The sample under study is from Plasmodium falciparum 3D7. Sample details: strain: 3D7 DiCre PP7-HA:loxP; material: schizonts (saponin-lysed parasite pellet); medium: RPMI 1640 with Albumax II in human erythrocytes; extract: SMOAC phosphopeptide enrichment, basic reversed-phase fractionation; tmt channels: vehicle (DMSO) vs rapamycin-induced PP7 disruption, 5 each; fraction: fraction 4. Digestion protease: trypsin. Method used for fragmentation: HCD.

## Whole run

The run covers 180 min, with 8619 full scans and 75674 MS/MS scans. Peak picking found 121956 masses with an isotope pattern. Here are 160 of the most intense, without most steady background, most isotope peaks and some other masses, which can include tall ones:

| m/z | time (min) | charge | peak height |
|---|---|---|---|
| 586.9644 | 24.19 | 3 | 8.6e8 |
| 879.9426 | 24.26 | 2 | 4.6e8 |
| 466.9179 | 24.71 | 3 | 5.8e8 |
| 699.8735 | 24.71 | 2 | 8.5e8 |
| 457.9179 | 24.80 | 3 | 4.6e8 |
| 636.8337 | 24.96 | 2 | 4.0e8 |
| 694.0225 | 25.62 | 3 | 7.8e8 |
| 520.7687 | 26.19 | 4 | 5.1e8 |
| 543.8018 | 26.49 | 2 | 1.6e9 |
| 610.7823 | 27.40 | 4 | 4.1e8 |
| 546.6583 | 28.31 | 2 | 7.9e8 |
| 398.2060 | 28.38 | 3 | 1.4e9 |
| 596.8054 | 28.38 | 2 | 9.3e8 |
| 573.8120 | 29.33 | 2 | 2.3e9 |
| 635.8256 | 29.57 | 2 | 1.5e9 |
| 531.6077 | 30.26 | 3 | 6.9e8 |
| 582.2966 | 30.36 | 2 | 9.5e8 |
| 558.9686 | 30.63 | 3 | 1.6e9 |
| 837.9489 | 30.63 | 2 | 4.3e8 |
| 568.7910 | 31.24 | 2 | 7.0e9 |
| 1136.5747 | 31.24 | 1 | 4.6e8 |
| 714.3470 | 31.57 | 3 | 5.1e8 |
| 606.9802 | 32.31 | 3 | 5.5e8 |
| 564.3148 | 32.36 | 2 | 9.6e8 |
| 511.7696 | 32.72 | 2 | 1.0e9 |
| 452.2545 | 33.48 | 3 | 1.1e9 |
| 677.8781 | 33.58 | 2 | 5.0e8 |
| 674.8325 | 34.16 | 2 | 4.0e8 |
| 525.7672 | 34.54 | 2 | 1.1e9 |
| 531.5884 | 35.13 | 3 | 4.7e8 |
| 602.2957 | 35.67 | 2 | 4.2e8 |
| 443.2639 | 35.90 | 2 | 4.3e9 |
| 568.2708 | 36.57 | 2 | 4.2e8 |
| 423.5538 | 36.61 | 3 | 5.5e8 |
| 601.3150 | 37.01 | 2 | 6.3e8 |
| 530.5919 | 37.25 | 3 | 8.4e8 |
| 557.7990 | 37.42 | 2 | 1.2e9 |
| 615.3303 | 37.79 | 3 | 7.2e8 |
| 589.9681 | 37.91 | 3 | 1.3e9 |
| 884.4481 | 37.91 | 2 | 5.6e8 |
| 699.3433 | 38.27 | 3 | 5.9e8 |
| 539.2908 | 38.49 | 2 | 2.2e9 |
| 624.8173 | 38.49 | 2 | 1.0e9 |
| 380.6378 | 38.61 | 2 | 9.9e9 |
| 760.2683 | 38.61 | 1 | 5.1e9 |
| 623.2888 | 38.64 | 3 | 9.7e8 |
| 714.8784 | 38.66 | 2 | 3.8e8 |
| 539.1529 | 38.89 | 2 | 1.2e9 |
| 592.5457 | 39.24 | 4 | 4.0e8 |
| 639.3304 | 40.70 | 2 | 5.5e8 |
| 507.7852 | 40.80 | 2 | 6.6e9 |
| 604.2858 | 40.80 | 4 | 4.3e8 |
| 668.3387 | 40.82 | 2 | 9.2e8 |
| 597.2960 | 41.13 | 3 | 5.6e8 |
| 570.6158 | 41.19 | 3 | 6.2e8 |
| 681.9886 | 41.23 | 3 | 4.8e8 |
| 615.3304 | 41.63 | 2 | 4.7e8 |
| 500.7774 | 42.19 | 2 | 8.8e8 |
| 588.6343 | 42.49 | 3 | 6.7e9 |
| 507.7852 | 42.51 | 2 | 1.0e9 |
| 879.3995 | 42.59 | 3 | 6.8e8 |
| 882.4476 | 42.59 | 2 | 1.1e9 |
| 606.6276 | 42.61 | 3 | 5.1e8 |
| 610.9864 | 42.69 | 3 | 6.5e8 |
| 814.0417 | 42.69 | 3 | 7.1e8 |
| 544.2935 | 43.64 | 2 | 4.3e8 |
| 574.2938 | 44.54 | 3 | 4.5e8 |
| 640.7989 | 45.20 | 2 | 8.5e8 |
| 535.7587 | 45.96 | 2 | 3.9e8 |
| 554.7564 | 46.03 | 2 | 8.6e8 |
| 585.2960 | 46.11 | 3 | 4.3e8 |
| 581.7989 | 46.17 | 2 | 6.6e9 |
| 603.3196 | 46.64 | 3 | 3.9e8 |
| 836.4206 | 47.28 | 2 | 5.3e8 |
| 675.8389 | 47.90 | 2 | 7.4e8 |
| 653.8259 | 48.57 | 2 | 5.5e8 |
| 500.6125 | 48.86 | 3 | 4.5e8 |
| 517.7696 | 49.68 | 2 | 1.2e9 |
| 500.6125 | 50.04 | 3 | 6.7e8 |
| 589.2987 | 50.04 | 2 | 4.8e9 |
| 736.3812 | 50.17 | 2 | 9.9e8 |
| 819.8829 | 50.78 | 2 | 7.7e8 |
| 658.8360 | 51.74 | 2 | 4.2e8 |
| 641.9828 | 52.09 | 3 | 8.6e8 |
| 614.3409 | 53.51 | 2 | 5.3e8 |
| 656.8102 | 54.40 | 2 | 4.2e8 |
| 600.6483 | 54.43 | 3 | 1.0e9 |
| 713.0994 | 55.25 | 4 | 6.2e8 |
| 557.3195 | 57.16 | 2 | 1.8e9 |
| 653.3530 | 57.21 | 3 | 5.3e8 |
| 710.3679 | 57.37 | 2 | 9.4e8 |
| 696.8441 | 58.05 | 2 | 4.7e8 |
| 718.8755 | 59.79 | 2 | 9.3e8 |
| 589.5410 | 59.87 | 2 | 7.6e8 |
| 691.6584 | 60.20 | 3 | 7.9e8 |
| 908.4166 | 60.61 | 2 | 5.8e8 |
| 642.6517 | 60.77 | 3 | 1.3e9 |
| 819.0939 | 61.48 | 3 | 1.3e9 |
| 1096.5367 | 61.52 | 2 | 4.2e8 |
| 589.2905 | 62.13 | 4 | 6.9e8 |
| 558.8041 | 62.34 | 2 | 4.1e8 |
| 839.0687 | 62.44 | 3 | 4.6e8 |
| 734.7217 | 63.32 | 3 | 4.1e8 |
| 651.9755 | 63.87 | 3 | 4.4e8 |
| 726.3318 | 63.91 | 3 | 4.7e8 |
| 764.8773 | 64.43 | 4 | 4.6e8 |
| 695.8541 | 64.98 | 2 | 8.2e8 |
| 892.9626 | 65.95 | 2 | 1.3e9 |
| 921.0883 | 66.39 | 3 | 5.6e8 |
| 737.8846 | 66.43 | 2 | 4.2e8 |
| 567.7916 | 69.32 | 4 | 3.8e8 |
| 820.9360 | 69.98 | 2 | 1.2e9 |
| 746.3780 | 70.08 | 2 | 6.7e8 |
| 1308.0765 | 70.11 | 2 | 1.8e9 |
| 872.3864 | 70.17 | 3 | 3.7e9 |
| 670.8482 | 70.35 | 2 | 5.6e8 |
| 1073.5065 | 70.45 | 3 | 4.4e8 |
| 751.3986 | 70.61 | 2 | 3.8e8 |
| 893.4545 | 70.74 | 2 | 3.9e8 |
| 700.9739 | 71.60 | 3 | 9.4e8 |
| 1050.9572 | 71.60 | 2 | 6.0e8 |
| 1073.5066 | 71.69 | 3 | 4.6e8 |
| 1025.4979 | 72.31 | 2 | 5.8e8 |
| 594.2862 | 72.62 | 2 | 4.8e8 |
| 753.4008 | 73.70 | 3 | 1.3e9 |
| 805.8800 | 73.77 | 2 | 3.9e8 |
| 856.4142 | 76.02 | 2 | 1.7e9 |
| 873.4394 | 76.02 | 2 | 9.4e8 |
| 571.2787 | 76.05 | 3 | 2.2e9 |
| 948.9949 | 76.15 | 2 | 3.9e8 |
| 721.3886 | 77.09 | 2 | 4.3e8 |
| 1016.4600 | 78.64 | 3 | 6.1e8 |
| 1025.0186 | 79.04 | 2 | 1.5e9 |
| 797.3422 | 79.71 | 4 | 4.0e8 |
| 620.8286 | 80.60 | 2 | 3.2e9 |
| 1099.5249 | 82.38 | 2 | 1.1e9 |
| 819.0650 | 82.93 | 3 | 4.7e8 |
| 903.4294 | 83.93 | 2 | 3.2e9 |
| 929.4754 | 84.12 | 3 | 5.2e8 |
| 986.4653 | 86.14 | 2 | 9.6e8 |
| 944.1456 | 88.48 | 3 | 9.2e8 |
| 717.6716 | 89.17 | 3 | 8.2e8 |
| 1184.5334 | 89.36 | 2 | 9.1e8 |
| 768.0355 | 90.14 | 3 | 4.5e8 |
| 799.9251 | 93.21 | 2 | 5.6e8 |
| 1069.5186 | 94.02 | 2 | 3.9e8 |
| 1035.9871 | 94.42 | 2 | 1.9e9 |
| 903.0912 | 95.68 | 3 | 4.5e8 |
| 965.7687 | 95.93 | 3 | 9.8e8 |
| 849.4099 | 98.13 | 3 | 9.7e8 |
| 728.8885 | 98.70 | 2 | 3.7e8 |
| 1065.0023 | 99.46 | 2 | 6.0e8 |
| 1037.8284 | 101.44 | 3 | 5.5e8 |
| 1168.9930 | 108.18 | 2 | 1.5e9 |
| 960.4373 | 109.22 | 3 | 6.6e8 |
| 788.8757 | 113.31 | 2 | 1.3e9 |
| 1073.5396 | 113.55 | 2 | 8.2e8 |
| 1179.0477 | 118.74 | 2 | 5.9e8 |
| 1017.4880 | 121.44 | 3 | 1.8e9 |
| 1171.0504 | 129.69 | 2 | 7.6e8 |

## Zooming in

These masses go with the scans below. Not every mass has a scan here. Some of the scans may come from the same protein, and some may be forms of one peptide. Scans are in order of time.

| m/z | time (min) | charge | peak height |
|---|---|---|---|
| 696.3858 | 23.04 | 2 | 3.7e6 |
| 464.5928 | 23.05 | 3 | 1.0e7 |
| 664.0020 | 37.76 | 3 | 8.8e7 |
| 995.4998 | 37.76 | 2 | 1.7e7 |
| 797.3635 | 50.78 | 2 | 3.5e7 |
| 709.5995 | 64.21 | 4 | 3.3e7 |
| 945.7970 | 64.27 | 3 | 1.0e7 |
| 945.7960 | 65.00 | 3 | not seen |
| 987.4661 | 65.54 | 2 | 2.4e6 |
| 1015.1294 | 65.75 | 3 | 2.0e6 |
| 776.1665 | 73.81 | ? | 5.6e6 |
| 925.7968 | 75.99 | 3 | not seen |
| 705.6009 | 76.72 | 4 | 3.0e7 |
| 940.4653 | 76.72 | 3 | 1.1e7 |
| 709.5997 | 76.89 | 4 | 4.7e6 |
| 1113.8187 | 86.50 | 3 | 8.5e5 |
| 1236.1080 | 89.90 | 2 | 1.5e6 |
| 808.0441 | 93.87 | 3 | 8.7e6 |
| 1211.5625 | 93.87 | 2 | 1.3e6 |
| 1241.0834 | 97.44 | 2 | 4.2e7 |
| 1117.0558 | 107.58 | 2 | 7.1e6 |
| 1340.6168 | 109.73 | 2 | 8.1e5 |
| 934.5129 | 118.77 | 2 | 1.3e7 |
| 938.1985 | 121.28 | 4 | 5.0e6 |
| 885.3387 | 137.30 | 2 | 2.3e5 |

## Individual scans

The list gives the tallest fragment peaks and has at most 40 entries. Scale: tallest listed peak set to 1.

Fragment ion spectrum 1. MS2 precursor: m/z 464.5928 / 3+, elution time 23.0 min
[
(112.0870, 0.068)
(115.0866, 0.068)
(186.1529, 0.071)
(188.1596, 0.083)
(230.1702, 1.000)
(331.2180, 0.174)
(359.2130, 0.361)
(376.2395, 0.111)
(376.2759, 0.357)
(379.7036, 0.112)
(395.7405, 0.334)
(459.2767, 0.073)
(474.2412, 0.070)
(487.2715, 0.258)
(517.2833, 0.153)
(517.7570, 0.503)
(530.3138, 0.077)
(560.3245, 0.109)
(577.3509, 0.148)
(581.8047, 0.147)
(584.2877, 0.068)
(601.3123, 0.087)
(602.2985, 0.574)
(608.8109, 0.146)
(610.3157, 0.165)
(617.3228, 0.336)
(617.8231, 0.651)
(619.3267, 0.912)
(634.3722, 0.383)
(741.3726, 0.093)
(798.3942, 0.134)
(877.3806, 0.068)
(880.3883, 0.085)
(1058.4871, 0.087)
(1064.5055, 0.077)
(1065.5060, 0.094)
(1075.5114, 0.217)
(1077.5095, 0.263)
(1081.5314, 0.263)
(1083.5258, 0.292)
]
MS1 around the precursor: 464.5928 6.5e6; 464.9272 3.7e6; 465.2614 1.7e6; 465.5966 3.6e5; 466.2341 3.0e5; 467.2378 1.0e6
Candidate peptides:
- [+229.1629]-EQDRGNSK[+229.1629], probability 99%
Explained peaks: 230.17 [cleaved tag] | 602.30 [b3] | 634.37 [y4] | 359.21 [b1] | 376.28 [y1] | 395.74 [y5^2] | 487.27 [b2] | 331.22 [a1] | 517.28 [y7^2] | 577.35 [y3] | 798.39 [b5-NH3] | 379.70 [b4^2] | 560.32 [y3-NH3] | 741.37 [b4-NH3] | 459.28 [a2] | 112.09 [Imm-R-NH3] | 584.29 [b3-H2O]

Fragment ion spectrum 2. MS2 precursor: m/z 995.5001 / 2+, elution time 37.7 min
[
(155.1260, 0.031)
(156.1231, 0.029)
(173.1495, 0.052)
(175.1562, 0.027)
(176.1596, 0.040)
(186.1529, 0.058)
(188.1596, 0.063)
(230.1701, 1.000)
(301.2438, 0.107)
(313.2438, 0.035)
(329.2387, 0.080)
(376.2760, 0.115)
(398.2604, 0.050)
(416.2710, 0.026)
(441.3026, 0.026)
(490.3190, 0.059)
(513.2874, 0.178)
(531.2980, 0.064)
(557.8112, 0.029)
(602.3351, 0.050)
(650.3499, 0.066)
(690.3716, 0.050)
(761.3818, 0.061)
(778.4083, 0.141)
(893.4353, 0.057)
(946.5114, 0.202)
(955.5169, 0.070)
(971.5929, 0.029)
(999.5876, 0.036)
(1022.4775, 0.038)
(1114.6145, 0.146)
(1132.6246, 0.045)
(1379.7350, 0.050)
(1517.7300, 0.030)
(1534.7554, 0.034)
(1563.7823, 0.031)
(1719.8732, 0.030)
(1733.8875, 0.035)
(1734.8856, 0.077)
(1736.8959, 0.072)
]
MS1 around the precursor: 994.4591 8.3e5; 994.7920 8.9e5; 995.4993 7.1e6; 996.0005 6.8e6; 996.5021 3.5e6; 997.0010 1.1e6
Candidate peptides:
- [+229.1629]-VS[+79.9663]DK[+229.1629]EDQC[+57.0215]NK[+229.1629], probability 99%
Explained peaks: 230.17 [cleaved tag] | 946.51 [p-H3PO4^2] | 513.29 [b3-H3PO4] | 1114.61 [b6-H3PO4] | 778.41 [y4] | 376.28 [y1] | 301.24 [a1] | 329.24 [b1] | 650.35 [y3] | 761.38 [y4-NH3] | 490.32 [y2] | 893.44 [y5] | 602.34 [DK[+229.1629]E internal] | 398.26 [b2-H3PO4] | 690.37 [y7^2] | 1379.74 [y7] | 1022.48 [y6] | 999.59 [b5-H3PO4] | 1563.78 [y9-H3PO4] | 557.81 [b6-H3PO4^2]

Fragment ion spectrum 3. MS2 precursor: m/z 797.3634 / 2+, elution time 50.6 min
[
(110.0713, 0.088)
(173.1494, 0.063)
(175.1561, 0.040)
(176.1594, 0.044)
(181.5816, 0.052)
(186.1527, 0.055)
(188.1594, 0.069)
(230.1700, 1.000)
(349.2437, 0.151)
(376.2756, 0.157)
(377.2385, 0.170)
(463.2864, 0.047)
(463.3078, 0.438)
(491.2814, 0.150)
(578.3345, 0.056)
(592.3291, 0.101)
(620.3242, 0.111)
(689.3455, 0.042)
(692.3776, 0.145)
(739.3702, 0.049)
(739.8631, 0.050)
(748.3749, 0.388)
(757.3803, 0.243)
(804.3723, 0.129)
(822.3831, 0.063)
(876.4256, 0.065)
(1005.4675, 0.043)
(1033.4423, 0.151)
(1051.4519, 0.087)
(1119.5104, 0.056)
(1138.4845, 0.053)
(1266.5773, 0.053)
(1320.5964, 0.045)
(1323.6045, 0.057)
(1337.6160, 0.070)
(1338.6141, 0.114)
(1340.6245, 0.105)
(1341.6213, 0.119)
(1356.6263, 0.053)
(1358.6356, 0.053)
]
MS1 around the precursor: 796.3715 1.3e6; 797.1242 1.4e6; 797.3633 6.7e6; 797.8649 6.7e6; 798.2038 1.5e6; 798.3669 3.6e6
Candidate peptides:
- [+229.1629]-FNES[+79.9663]DNDSK[+229.1629], probability 99%
Explained peaks: 230.17 [cleaved tag] | 463.31 [y2] | 748.37 [p-H3PO4^2] | 377.24 [b1] | 376.28 [y1] | 349.24 [a1] | 1033.44 [b7-H3PO4] | 491.28 [b2] | 692.38 [y4] | 804.37 [b5-H3PO4] | 620.32 [b3] | 592.33 [a3] | 876.43 [y6-H3PO4] | 1119.51 [y8-H3PO4] | 578.33 [y3] | 463.29 [a2] | 1005.47 [y7-H3PO4] | 689.35 [b4-H3PO4]

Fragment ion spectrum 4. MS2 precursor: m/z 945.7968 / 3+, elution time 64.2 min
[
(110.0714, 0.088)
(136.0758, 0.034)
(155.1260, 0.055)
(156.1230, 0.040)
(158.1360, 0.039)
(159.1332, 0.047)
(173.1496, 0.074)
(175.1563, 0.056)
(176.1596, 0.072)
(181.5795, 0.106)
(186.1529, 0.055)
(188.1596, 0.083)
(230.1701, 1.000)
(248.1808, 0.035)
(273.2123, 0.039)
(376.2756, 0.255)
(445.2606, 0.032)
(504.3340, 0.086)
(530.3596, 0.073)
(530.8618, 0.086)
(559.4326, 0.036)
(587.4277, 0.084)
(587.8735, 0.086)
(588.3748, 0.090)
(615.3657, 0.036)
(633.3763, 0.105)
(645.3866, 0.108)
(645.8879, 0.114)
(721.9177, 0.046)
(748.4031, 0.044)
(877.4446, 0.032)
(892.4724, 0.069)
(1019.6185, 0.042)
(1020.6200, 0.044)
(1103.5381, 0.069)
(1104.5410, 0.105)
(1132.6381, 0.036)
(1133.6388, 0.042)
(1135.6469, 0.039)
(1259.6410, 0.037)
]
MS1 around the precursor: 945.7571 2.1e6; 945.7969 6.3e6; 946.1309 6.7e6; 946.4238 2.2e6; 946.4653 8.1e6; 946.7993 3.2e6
Candidate peptides:
- [+229.1629]-K[+229.1629]K[+229.1629]DDDM[+15.9949]S[+79.9663]EPEEDEQK[+229.1629], probability 99%
Explained peaks: 230.17 [cleaved tag] | 376.28 [y1] | 645.89 [b5^2 isotope] | 645.39 [b5^2] | 633.38 [y3] | 588.37 [b4^2 isotope] | 504.33 [y2] | 587.87 [b4^2] | 530.86 [b3^2 isotope] | 587.43 [b1] | 530.36 [b3^2] | 1103.54 [y7] | 748.40 [y4] | 559.43 [a1] | 615.37 [y3-H2O] | 877.44 [y5]

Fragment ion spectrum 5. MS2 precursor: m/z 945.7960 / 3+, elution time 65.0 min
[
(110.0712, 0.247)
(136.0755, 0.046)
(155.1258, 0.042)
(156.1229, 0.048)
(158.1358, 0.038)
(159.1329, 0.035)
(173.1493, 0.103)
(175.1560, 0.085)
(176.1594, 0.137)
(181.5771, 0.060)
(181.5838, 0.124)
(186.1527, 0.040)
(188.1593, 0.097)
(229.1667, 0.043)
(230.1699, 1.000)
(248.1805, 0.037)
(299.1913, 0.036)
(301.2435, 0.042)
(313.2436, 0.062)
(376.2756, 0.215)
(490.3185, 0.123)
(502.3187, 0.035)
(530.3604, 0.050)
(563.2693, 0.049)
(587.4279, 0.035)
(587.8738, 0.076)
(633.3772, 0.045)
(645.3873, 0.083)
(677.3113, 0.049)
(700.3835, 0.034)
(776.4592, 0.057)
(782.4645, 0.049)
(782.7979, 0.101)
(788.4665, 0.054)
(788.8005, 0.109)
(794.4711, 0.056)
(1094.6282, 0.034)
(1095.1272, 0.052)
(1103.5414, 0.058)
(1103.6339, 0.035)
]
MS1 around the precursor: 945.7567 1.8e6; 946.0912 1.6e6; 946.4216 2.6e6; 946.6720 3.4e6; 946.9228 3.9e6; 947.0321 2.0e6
Same precursor as scan 4. Shared peaks include scan 4's b1, b3^2, b4^2, b5^2, y1, y3 and y7.
Candidate peptides:
- [+229.1629]-K[+229.1629]K[+229.1629]DDDM[+15.9949]S[+79.9663]EPEEDEQK[+229.1629], probability 99%
Explained peaks: 230.17 [cleaved tag] | 376.28 [y1] | 645.39 [b5^2] | 587.87 [b4^2] | 1103.54 [y7] | 530.36 [b3^2] | 633.38 [y3] | 587.43 [b1]

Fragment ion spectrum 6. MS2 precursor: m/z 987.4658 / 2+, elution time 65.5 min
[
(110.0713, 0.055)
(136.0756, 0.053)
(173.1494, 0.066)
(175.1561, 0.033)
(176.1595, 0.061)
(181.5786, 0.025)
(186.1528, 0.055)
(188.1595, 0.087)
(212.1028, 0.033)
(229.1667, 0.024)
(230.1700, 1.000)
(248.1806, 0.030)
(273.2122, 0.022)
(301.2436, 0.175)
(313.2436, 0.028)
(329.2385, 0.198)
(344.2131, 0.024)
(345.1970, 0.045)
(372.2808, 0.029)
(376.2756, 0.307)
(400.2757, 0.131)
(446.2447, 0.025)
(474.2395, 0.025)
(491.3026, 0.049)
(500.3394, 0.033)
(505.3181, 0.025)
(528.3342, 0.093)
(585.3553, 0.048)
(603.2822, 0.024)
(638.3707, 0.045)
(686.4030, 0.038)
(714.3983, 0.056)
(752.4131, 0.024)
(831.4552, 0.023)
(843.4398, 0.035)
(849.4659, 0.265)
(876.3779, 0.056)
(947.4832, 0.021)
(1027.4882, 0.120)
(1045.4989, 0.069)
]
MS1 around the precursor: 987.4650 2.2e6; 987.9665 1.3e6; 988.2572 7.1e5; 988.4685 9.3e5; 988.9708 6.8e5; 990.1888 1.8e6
Candidate peptides:
- [+229.1629]-VAQGEES[+79.9663]DPNFDK[+229.1629], probability 99%
Explained peaks: 230.17 [cleaved tag] | 376.28 [y1] | 849.47 [y5] | 329.24 [b1] | 301.24 [a1] | 400.28 [b2] | 1027.49 [b8-H3PO4] | 528.33 [b3] | 714.40 [b5] | 491.30 [y2] | 585.36 [b4] | 638.37 [y3] | 686.40 [a5] | 843.44 [b6] | 500.34 [a3] | 212.10 [PN internal] | 372.28 [a2] | 474.24 [y6-NH3^2] | 752.41 [y4] | 831.46 [y5-H2O]

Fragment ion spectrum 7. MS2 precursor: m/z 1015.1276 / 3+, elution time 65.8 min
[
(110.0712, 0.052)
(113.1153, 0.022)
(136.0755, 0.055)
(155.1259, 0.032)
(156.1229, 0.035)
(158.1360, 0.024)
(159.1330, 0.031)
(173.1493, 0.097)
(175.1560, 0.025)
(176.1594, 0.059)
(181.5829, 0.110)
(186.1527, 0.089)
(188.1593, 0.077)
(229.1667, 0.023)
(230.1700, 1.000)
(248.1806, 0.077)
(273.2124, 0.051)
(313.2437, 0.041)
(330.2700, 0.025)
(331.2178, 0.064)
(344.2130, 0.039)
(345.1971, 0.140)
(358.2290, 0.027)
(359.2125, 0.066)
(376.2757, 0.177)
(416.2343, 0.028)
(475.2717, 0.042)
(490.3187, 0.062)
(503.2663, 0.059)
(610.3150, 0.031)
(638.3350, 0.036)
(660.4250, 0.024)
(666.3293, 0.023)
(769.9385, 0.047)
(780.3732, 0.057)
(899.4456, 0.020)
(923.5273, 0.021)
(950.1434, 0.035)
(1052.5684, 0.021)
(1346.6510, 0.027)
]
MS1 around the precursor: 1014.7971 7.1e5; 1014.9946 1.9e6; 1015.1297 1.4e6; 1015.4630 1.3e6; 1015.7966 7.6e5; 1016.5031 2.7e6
Candidate peptides:
- [+229.1629]-EGSYNFS[+79.9663]ES[+79.9663]DK[+229.1629]EEYRNNK[+229.1629], probability 99%
Explained peaks: 230.17 [cleaved tag] | 376.28 [y1] | 359.21 [b1] | 331.22 [a1] | 490.32 [y2] | 503.27 [b3] | 780.37 [b5] | 136.08 [Imm-Y] | 769.94 [y8^2] | 475.27 [a3] | 638.34 [a4] | 416.23 [b2] | 666.33 [b4] | 1052.57 [y6] | 923.53 [y5]

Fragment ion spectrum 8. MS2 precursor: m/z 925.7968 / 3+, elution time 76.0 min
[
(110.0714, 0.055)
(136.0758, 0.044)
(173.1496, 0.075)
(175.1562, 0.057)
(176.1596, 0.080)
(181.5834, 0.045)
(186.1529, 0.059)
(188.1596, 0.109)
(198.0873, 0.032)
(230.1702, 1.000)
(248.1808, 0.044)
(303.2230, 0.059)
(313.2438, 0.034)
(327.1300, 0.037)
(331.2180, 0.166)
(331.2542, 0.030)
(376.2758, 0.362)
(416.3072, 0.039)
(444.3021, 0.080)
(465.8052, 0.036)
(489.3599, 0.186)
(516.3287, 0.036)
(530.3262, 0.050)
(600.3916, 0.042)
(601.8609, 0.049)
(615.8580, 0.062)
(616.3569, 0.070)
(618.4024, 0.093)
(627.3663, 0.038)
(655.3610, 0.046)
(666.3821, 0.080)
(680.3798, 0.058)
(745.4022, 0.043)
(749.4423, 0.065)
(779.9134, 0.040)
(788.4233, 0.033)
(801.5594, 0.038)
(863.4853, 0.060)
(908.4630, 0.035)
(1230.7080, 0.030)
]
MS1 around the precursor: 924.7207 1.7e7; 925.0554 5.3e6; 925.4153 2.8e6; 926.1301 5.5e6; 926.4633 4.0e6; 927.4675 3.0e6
Candidate peptides:
- [+229.1629]-TIK[+229.1629]EEGNEES[+79.9663]QENMELK[+229.1629], probability 99%
Explained peaks: 230.17 [cleaved tag] | 376.28 [y1] | 489.36 [y2] | 331.22 [b1] | 618.40 [y3] | 444.30 [b2] | 616.36 [b7^2 isotope] | 749.44 [y4] | 615.86 [b7^2] | 863.49 [y5] | 303.22 [a1] | 680.38 [b8^2] | 530.33 [b5^2] | 600.39 [y3-H2O] | 416.31 [a2] | 801.56 [b3] | 465.81 [b4^2] | 1230.71 [b7]

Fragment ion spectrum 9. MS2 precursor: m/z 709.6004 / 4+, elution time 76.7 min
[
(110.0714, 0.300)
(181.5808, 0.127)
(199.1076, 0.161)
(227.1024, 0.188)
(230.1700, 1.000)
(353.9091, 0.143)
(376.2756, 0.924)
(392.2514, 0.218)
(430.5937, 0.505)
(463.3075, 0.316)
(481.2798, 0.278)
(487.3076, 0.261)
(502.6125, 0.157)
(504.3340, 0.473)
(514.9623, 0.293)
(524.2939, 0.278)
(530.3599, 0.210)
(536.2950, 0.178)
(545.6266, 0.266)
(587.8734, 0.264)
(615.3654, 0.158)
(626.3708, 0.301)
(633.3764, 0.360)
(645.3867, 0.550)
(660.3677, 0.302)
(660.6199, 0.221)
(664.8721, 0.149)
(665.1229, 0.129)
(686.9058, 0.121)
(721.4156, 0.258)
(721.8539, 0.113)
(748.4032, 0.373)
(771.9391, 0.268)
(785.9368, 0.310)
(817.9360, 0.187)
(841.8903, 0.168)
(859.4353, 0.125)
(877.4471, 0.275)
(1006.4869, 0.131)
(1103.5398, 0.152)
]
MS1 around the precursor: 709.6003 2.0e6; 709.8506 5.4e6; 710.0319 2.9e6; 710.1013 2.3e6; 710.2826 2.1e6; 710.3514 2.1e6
The same neutral mass as scan 4, in a different charge state, but 13 min later. The peaks in common include that scan's b4^2, b5^2, y1, y2, y3, y4, y5 and y7.
Candidate peptides:
- [+229.1629]-K[+229.1629]K[+229.1629]DDDM[+15.9949]S[+79.9663]EPEEDEQK[+229.1629], probability 99%
Explained peaks: 230.17 [cleaved tag] | 376.28 [y1] | 645.39 [b5^2] | 430.59 [b5^3] | 504.33 [y2] | 748.40 [y4] | 633.38 [y3] | 877.45 [y5] | 587.87 [b4^2] | 487.31 [y2-NH3] | 392.25 [b4^3] | 530.36 [b3^2] | 227.10 [EP internal] | 817.94 [b8-H3PO4^2] | 199.11 [EP-CO internal] | 615.37 [y3-H2O] | 1103.54 [y7] | 353.91 [b3^3] | 1006.49 [y6] | 859.44 [y5-H2O]

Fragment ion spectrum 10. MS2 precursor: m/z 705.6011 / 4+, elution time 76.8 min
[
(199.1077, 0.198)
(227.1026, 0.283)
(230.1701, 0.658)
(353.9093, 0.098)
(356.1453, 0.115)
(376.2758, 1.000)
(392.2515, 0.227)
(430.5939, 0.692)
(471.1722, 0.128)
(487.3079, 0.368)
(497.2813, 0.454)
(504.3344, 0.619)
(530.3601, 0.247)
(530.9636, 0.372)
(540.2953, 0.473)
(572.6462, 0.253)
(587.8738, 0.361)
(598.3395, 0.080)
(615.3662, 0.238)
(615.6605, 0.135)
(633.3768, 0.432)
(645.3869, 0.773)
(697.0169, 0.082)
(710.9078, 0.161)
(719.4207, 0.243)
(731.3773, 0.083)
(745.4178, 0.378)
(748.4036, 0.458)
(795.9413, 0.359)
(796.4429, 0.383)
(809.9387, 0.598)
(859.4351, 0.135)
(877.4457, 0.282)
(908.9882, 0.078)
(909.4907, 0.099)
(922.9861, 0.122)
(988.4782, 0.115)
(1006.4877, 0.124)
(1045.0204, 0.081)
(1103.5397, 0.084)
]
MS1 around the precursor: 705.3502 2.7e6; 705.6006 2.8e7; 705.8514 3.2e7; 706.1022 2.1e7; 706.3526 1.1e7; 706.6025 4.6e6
Relative to scan 5, this peptide measures about 15.99 Da lighter. The peaks in common include that scan's b3^2, b4^2, b5^2, y1, y3 and y7.
Candidate peptides:
- [+229.1629]-K[+229.1629]K[+229.1629]DDDMS[+79.9663]EPEEDEQK[+229.1629], probability 99%
Explained peaks: 376.28 [y1] | 645.39 [b5^2] | 430.59 [b5^3] | 230.17 [cleaved tag] | 504.33 [y2] | 809.94 [b8-H3PO4^2] | 748.40 [y4] | 633.38 [y3] | 745.42 [b7-H3PO4^2] | 487.31 [y2-NH3] | 587.87 [b4^2] | 227.10 [EP internal] | 877.45 [y5] | 530.36 [b3^2] | 615.37 [y3-H2O] | 392.25 [b4^3] | 199.11 [EP-CO internal] | 710.91 [b6^2] | 859.44 [y5-H2O] | 471.17 [PEED internal] | 1006.49 [y6] | 922.99 [b10-H3PO4^2] | 988.48 [y6-H2O] | 356.15 [EPE internal] | 353.91 [b3^3] | 1103.54 [y7] | 731.38 [y4-NH3] | 1045.02 [b12-H3PO4^2]

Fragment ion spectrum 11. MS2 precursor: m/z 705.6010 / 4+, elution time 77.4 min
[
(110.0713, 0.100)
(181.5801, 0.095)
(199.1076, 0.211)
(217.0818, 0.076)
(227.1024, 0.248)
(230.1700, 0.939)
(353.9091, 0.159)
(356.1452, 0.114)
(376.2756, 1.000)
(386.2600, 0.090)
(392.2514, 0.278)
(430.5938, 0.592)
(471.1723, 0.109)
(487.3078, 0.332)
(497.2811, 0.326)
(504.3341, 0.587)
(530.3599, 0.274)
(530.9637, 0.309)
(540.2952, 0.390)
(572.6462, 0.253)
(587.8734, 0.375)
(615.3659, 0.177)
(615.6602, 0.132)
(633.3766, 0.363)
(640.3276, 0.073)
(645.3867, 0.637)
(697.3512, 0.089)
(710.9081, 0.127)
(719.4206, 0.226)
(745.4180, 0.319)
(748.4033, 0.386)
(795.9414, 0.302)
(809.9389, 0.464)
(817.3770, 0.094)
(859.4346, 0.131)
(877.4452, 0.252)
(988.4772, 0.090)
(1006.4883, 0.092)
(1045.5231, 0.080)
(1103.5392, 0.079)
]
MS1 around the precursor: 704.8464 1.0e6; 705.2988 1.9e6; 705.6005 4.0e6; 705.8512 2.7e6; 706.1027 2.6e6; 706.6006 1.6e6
The same precursor as scan 10. The peaks in common include scan 10's b6^2, y1, y2, y3, y4, y5, y6 and y7.
Candidate peptides:
- [+229.1629]-K[+229.1629]K[+229.1629]DDDMS[+79.9663]EPEEDEQK[+229.1629], probability 99%
Explained peaks: 376.28 [y1] | 230.17 [cleaved tag] | 645.39 [b5^2] | 430.59 [b5^3] | 504.33 [y2] | 809.94 [b8-H3PO4^2] | 748.40 [y4] | 587.87 [b4^2] | 633.38 [y3] | 487.31 [y2-NH3] | 745.42 [b7-H3PO4^2] | 392.25 [b4^3] | 530.36 [b3^2] | 877.45 [y5] | 227.10 [EP internal] | 199.11 [EP-CO internal] | 615.37 [y3-H2O] | 353.91 [b3^3] | 859.43 [y5-H2O] | 710.91 [b6^2] | 356.15 [EPE internal] | 471.17 [PEED internal] | 1006.49 [y6] | 988.48 [y6-H2O] | 1103.54 [y7]

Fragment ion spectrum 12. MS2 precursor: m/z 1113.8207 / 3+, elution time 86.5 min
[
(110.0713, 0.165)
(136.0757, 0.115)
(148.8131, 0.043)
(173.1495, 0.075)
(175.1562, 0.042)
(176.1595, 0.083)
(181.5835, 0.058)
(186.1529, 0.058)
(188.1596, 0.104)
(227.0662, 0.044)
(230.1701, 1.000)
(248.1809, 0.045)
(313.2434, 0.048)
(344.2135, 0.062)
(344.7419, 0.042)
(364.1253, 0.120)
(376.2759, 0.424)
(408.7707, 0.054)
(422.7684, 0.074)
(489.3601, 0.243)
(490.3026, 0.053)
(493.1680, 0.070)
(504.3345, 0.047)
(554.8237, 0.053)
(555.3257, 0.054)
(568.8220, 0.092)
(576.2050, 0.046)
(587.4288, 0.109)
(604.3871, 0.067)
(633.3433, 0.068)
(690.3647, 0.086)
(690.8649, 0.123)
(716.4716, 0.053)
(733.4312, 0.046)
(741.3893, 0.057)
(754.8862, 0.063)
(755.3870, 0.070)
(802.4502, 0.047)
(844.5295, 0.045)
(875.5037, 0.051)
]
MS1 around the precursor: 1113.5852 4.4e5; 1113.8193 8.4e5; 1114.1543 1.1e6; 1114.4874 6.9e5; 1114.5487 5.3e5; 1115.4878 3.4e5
Candidate peptides:
- [+229.1629]-K[+229.1629]EQYEENEYEDDQS[+79.9663]NS[+79.9663]EDLK[+229.1629], probability 60%
- [+229.1629]-K[+229.1629]EQYEENEY[+79.9663]EDDQSNS[+79.9663]EDLK[+229.1629], probability 35%
- [+229.1629]-K[+229.1629]EQYEENEY[+79.9663]EDDQS[+79.9663]NSEDLK[+229.1629], probability 5%
Explained peaks, taking the likeliest candidate: 230.17 [cleaved tag] | 376.28 [y1] | 489.36 [y2] | 690.86 [b7^2 isotope] | 136.08 [Imm-Y] | 587.43 [b1] | 568.82 [b5^2] | 690.36 [b7^2] | 422.77 [b3^2] | 755.39 [b8^2 isotope] | 633.34 [b6^2] | 604.39 [y3] | 754.89 [b8^2] | 716.47 [b2] | 802.45 [y5-H3PO4] | 733.43 [y4] | 844.53 [b3]

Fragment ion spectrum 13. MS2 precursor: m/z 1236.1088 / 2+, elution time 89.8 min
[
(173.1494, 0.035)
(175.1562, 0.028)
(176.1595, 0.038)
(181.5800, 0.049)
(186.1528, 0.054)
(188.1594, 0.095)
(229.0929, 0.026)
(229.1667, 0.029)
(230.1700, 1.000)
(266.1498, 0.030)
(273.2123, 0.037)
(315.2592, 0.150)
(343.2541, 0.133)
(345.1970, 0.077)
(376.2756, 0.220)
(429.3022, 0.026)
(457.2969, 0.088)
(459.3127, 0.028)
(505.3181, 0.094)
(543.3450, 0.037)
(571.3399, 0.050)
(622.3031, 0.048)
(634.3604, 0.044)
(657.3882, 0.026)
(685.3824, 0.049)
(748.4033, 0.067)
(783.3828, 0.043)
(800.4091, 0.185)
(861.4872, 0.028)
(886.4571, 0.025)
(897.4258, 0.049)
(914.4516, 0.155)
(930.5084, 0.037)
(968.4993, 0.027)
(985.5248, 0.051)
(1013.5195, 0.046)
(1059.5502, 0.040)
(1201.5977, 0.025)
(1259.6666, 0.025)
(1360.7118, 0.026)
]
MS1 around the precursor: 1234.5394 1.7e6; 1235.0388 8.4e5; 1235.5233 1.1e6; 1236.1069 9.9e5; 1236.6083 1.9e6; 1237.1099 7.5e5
Candidate peptides:
- [+229.1629]-INNNDNVTSLES[+79.9663]INEEK[+229.1629], probability 98%
Explained peaks: 230.17 [cleaved tag] | 376.28 [y1] | 800.41 [b5] | 914.45 [b6] | 315.26 [a1] | 343.25 [b1] | 505.32 [y2] | 457.30 [b2] | 748.40 [y4] | 985.52 [a7] | 571.34 [b3] | 685.38 [b4] | 897.43 [b6-NH3] | 1013.52 [b7] | 634.36 [y3] | 783.38 [b5-NH3] | 1059.55 [y7-H3PO4] | 930.51 [y6-H3PO4] | 543.35 [a3] | 861.49 [y5] | 1360.71 [y10-H3PO4] | 429.30 [a2] | 229.09 [NN internal] | 657.39 [a4] | 886.46 [a6] | 1259.67 [y9-H3PO4] | 1201.60 [b9]

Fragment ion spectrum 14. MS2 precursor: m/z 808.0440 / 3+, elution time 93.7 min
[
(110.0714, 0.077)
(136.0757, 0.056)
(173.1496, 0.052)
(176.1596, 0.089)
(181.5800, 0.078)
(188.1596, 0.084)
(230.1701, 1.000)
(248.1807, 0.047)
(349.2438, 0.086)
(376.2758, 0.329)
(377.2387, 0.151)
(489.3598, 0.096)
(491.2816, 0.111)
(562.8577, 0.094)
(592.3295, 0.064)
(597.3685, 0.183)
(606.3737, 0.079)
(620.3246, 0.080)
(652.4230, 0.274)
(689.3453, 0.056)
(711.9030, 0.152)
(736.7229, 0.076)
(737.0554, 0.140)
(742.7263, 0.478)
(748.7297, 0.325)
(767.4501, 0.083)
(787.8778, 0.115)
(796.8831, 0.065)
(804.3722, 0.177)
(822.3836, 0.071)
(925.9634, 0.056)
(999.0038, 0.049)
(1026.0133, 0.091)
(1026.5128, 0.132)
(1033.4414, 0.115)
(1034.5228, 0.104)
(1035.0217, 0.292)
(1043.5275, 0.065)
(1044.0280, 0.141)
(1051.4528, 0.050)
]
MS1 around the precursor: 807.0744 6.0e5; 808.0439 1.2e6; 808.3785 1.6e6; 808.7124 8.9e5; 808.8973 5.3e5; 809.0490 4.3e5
Against scan 3, the neutral mass is about 828.40 Da heavier. The peaks in common include that scan's b1, b2, b3 and y1.
Candidate peptides:
- [+229.1629]-FNES[+79.9663]DNDS[+79.9663]K[+229.1629]DYLK[+229.1629], probability 99%
Explained peaks: 230.17 [cleaved tag] | 376.28 [y1] | 652.42 [y3] | 597.37 [y6-H3PO4^2] | 804.37 [b5-H3PO4] | 711.90 [y8-H3PO4^2] | 377.24 [b1] | 1033.44 [b7-H3PO4] | 491.28 [b2] | 489.36 [y2] | 562.86 [y5^2] | 349.24 [a1] | 767.45 [y4] | 620.32 [b3] | 592.33 [a3] | 689.35 [b4-H3PO4] | 136.08 [Imm-Y]

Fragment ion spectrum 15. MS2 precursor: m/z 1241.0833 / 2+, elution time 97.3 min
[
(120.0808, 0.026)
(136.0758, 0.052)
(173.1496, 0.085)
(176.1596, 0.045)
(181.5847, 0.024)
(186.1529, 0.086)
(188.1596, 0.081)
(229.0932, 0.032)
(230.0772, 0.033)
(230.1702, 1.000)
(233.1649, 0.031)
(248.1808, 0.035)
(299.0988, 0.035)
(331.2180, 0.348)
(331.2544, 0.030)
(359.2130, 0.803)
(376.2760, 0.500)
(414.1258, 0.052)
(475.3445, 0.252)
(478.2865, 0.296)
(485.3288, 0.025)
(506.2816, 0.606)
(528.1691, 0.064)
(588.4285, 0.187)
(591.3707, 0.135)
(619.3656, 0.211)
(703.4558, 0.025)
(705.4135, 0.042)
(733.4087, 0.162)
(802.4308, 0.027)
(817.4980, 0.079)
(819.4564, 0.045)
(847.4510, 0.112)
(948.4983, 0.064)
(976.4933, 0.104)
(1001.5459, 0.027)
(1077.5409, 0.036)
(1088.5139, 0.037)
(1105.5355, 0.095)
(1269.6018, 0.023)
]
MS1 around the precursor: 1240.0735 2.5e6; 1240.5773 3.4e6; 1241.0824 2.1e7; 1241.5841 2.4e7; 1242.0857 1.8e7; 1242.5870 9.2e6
Candidate peptides:
- [+229.1629]-EFINNEEYNS[+79.9663]DNDIVK[+229.1629], probability 75%
- [+229.1629]-EFINNEEY[+79.9663]NSDNDIVK[+229.1629], probability 20%
Explained peaks, taking the likeliest candidate: 230.17 [cleaved tag] | 359.21 [b1] | 506.28 [b2] | 376.28 [y1] | 331.22 [a1] | 478.29 [a2] | 475.34 [y2] | 619.37 [b3] | 588.43 [y3] | 733.41 [b4] | 591.37 [a3] | 847.45 [b5] | 976.49 [b6] | 1105.54 [b7] | 817.50 [y5] | 948.50 [a6] | 136.08 [Imm-Y] | 819.46 [a5] | 705.41 [a4] | 1088.51 [b7-NH3] | 1077.54 [a7] | 230.08 [DN internal] | 229.09 [NN internal] | 1001.55 [y7-H3PO4] | 120.08 [Imm-F] | 703.46 [y4]

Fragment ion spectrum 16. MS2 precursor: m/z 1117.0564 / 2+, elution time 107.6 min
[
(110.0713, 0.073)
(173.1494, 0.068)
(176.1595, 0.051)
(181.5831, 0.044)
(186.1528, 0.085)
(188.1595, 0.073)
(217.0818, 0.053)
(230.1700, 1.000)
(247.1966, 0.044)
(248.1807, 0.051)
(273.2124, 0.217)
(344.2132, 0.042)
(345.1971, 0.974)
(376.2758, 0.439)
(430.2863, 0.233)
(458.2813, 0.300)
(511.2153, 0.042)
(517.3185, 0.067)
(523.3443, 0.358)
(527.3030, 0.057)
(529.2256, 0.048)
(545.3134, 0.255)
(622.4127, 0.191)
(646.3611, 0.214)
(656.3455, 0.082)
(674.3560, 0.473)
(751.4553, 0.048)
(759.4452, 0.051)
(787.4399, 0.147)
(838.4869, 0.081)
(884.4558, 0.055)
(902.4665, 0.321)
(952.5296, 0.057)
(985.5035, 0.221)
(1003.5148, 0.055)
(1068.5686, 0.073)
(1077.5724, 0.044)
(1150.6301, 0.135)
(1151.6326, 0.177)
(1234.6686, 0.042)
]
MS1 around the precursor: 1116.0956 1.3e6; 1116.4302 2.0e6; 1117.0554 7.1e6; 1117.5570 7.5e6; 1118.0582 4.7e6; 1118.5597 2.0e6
Candidate peptides:
- [+229.1629]-DISELDT[+79.9663]PTNSEVFK[+229.1629], probability 80%
- [+229.1629]-DISELDTPT[+79.9663]NSEVFK[+229.1629], probability 20%
Explained peaks, taking the likeliest candidate: 230.17 [cleaved tag] | 345.20 [b1] | 674.36 [b4] | 376.28 [y1] | 523.34 [y2] | 902.47 [b6] | 458.28 [b2] | 545.31 [b3] | 430.29 [a2] | 985.50 [b7-H3PO4] | 646.36 [a4] | 622.41 [y3] | 1151.63 [y8 isotope] | 787.44 [b5] | 1150.63 [y8] | 656.35 [b4-H2O] | 838.49 [y5] | 517.32 [a3] | 952.53 [y6] | 884.46 [b6-H2O] | 217.08 [SE internal] | 759.45 [a5] | 529.23 [PTNSE internal] | 751.46 [y4]

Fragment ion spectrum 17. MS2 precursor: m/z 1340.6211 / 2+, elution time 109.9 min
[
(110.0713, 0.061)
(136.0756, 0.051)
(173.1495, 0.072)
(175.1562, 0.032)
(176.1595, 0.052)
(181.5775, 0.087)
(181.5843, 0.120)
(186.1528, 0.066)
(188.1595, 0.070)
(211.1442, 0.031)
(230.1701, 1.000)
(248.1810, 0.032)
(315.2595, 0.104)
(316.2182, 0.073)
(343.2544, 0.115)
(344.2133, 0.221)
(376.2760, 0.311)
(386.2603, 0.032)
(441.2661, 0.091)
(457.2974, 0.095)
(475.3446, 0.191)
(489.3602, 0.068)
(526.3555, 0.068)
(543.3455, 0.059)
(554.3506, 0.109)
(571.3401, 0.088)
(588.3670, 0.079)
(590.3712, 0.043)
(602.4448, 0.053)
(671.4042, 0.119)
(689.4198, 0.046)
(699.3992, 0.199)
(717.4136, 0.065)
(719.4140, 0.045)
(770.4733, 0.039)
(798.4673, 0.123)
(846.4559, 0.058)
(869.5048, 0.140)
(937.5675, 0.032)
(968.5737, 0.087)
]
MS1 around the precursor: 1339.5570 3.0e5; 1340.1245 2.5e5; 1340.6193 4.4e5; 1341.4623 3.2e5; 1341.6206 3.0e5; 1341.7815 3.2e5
Candidate peptides:
- [+229.1629]-NPLYEPYNES[+79.9663]EHT[+79.9663]DILK[+229.1629], probability 40%
- [+229.1629]-NPLYEPY[+79.9663]NESEHT[+79.9663]DILK[+229.1629], probability 40%
- [+229.1629]-NPLYEPY[+79.9663]NES[+79.9663]EHTDILK[+229.1629], probability 20%
Explained peaks, taking the likeliest candidate: 230.17 [cleaved tag] | 376.28 [y1] | 344.21 [b1] | 699.40 [b4-H2O] | 554.35 [b3] | 441.27 [b2] | 316.22 [a1] | 489.36 [y2] | 526.36 [a3] | 717.41 [b4] | 110.07 [Imm-H] | 846.46 [b5] | 602.44 [y3] | 136.08 [Imm-Y] | 689.42 [a4] | 937.57 [y6-H3PO4]

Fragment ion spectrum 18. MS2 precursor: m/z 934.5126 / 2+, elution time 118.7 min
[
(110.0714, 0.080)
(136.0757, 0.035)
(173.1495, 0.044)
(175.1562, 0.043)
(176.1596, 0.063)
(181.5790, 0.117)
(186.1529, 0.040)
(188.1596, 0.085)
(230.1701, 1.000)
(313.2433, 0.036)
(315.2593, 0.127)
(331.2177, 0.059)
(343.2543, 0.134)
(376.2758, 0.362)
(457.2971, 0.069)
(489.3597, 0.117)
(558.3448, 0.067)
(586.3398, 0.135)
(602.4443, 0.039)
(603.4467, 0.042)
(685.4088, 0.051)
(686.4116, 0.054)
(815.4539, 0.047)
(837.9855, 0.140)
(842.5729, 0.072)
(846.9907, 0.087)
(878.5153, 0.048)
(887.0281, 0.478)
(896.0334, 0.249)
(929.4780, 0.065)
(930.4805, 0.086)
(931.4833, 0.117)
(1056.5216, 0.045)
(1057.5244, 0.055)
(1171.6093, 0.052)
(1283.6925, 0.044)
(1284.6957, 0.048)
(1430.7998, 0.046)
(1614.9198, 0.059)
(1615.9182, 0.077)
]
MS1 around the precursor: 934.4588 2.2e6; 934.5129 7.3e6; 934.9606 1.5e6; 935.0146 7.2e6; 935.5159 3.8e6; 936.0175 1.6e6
Candidate peptides:
- [+229.1629]-INEVEDGS[+79.9663]LLLK[+229.1629], probability 99%
Explained peaks: 230.17 [cleaved tag] | 376.28 [y1] | 586.34 [b3] | 343.25 [b1] | 315.26 [a1] | 489.36 [y2] | 457.30 [b2] | 558.34 [a3] | 929.48 [b6] | 685.41 [b4] | 602.44 [y3]

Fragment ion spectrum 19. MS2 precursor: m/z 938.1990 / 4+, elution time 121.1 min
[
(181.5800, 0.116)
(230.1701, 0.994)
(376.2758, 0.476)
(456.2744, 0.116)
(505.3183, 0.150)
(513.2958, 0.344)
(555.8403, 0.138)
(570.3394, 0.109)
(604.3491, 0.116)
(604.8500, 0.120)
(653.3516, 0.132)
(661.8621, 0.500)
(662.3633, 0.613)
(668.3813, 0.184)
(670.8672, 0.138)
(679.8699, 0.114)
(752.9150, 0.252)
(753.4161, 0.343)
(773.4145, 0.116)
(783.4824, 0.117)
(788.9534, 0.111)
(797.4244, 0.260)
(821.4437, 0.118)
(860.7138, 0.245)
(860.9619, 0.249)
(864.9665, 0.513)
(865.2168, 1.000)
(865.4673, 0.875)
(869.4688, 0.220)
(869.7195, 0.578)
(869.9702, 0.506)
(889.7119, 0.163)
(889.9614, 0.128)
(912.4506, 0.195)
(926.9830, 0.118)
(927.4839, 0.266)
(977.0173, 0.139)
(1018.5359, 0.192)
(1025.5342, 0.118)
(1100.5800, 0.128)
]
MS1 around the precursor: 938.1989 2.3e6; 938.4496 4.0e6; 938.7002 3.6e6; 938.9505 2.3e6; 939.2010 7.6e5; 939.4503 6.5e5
Candidate peptides:
- [+229.1629]-IRFHQNLS[+79.9663]DVT[+79.9663]VT[+79.9663]EEEK[+229.1629]LDEYEK[+229.1629], probability 98%
Explained peaks: 230.17 [cleaved tag] | 662.36 [b9-H3PO4^2 isotope] | 661.86 [b9-H3PO4^2] | 376.28 [y1] | 513.30 [b6^2] | 797.42 [y4] | 912.45 [y5] | 668.38 [y3] | 505.32 [y2] | 604.85 [b8-H3PO4^2 isotope] | 926.98 [y11-H3PO4^2] | 1025.53 [y6] | 783.48 [b4] | 604.35 [b8-H3PO4^2] | 456.27 [b5^2]

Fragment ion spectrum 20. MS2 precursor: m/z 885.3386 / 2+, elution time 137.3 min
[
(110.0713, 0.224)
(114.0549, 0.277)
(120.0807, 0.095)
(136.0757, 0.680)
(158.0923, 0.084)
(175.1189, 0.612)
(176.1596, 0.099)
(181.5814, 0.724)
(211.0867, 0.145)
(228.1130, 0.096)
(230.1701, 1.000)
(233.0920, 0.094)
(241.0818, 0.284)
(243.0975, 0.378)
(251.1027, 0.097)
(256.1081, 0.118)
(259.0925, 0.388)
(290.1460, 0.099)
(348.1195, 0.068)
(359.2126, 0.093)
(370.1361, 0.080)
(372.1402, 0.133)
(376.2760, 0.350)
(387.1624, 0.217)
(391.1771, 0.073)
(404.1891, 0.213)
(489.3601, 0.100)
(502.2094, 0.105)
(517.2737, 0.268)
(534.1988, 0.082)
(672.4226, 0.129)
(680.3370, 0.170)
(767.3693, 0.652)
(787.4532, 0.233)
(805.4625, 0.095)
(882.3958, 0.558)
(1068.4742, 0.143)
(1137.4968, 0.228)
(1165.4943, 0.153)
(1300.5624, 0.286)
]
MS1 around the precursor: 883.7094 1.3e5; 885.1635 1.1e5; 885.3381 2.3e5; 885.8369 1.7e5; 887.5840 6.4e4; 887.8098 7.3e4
Candidate peptides:
- [+42.0106]-AEEYS[+79.9663]WDSYLNDR, probability 99%
Explained peaks: 136.08 [Imm-Y] | 767.37 [y6] | 175.12 [y1] | 882.40 [y7] | 259.09 [EE internal] | 243.10 [b2] | 1300.56 [y10-H3PO4] | 241.08 [EE-H2O internal] | 114.05 [b1] | 517.27 [y4] | 1137.50 [y9-H3PO4] | 387.16 [y3-NH3] | 404.19 [y3] | 680.34 [y5] | 1068.47 [y8] | 372.14 [b3] | 290.15 [y2] | 251.10 [SY internal] | 233.09 [SY-H2O internal] | 158.09 [y1-NH3]

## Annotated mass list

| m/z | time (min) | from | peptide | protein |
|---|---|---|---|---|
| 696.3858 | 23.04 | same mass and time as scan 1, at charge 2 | [+229.1629]-EQDRGNSK[+229.1629] | Pfn |
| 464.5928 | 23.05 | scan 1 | [+229.1629]-EQDRGNSK[+229.1629] | Pfn |
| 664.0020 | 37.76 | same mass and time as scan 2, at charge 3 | [+229.1629]-VS[+79.9663]DK[+229.1629]EDQC[+57.0215]NK[+229.1629] | ERCC1 nucleotide excision repair protein, putative (O96136) |
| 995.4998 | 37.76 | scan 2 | [+229.1629]-VS[+79.9663]DK[+229.1629]EDQC[+57.0215]NK[+229.1629] | ERCC1 nucleotide excision repair protein, putative (O96136) |
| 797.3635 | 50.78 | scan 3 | [+229.1629]-FNES[+79.9663]DNDSK[+229.1629] | U4/U6.U5 tri-snRNP-associated protein 2, putative (Q8I6Z8) |
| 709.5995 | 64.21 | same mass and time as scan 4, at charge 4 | [+229.1629]-K[+229.1629]K[+229.1629]DDDM[+15.9949]S[+79.9663]EPEEDEQK[+229.1629] | U4/U6.U5 tri-snRNP-associated protein 2, putative (Q8I6Z8) |
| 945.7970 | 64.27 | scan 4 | [+229.1629]-K[+229.1629]K[+229.1629]DDDM[+15.9949]S[+79.9663]EPEEDEQK[+229.1629] | U4/U6.U5 tri-snRNP-associated protein 2, putative (Q8I6Z8) |
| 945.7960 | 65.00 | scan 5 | [+229.1629]-K[+229.1629]K[+229.1629]DDDM[+15.9949]S[+79.9663]EPEEDEQK[+229.1629] | U4/U6.U5 tri-snRNP-associated protein 2, putative (Q8I6Z8) |
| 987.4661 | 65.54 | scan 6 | [+229.1629]-VAQGEES[+79.9663]DPNFDK[+229.1629] | Pfn |
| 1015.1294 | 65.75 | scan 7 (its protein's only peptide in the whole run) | [+229.1629]-EGSYNFS[+79.9663]ES[+79.9663]DK[+229.1629]EEYRNNK[+229.1629] | DNA helicase (Q8I5T7) (rests on one peptide) |
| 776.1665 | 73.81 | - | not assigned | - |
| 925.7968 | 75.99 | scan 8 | [+229.1629]-TIK[+229.1629]EEGNEES[+79.9663]QENMELK[+229.1629] | U4/U6.U5 tri-snRNP-associated protein 2, putative (Q8I6Z8) |
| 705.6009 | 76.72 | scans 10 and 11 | [+229.1629]-K[+229.1629]K[+229.1629]DDDMS[+79.9663]EPEEDEQK[+229.1629] | U4/U6.U5 tri-snRNP-associated protein 2, putative (Q8I6Z8) |
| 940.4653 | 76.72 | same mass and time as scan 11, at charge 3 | [+229.1629]-K[+229.1629]K[+229.1629]DDDMS[+79.9663]EPEEDEQK[+229.1629] | U4/U6.U5 tri-snRNP-associated protein 2, putative (Q8I6Z8) |
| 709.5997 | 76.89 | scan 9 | [+229.1629]-K[+229.1629]K[+229.1629]DDDM[+15.9949]S[+79.9663]EPEEDEQK[+229.1629] | U4/U6.U5 tri-snRNP-associated protein 2, putative (Q8I6Z8) |
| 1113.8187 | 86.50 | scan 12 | [+229.1629]-K[+229.1629]EQYEENEYEDDQS[+79.9663]NS[+79.9663]EDLK[+229.1629] (site uncertain) | Uncharacterized protein (A0A5K1K9F6) |
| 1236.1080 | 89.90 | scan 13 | [+229.1629]-INNNDNVTSLES[+79.9663]INEEK[+229.1629] | ERCC1 nucleotide excision repair protein, putative (O96136) |
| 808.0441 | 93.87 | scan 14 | [+229.1629]-FNES[+79.9663]DNDS[+79.9663]K[+229.1629]DYLK[+229.1629] | U4/U6.U5 tri-snRNP-associated protein 2, putative (Q8I6Z8) |
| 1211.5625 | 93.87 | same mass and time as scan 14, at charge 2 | [+229.1629]-FNES[+79.9663]DNDS[+79.9663]K[+229.1629]DYLK[+229.1629] | U4/U6.U5 tri-snRNP-associated protein 2, putative (Q8I6Z8) |
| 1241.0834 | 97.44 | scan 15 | [+229.1629]-EFINNEEYNS[+79.9663]DNDIVK[+229.1629] (site uncertain) | Uncharacterized protein (A0A5K1K9F6) |
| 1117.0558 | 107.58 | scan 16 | [+229.1629]-DISELDT[+79.9663]PTNSEVFK[+229.1629] (site uncertain) | Uncharacterized protein (A0A5K1K9F6) |
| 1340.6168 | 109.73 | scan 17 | [+229.1629]-NPLYEPYNES[+79.9663]EHT[+79.9663]DILK[+229.1629] (site uncertain) | Uncharacterized protein (A0A5K1K9F6) |
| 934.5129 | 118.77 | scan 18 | [+229.1629]-INEVEDGS[+79.9663]LLLK[+229.1629] | U4/U6.U5 tri-snRNP-associated protein 2, putative (Q8I6Z8) |
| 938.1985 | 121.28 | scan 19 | [+229.1629]-IRFHQNLS[+79.9663]DVT[+79.9663]VT[+79.9663]EEEK[+229.1629]LDEYEK[+229.1629] | Uncharacterized protein (A0A5K1K9F6) |
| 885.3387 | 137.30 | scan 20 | [+42.0106]-AEEYS[+79.9663]WDSYLNDR | Pfn |

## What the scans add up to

- Scans 1, 6 and 20: 3 peptides of Profilin (Pfn, Q8I2J4). These scans cover residues 2-14, 38-50 and 149-156 of its 171 residues.
- Scans 2 and 13: 2 peptides of ERCC1 nucleotide excision repair protein, putative (PF3D7_0203300, O96136). These scans cover residues 2-28 of its 242 residues.
- Scans 3, 4, 5, 8, 9, 10, 11, 14 and 18: 5 peptides of U4/U6.U5 tri-snRNP-associated protein 2, putative (PF3D7_1317000, Q8I6Z8). These scans cover residues 23-49 and 393-422 of its 640 residues.
- Scans 12, 15, 16, 17 and 19: 5 peptides of Uncharacterized protein (PF3D7_1345400, A0A5K1K9F6). These scans cover residues 1194-1229, 1310-1326, 1388-1410 and 1452-1466 of its 1474 residues.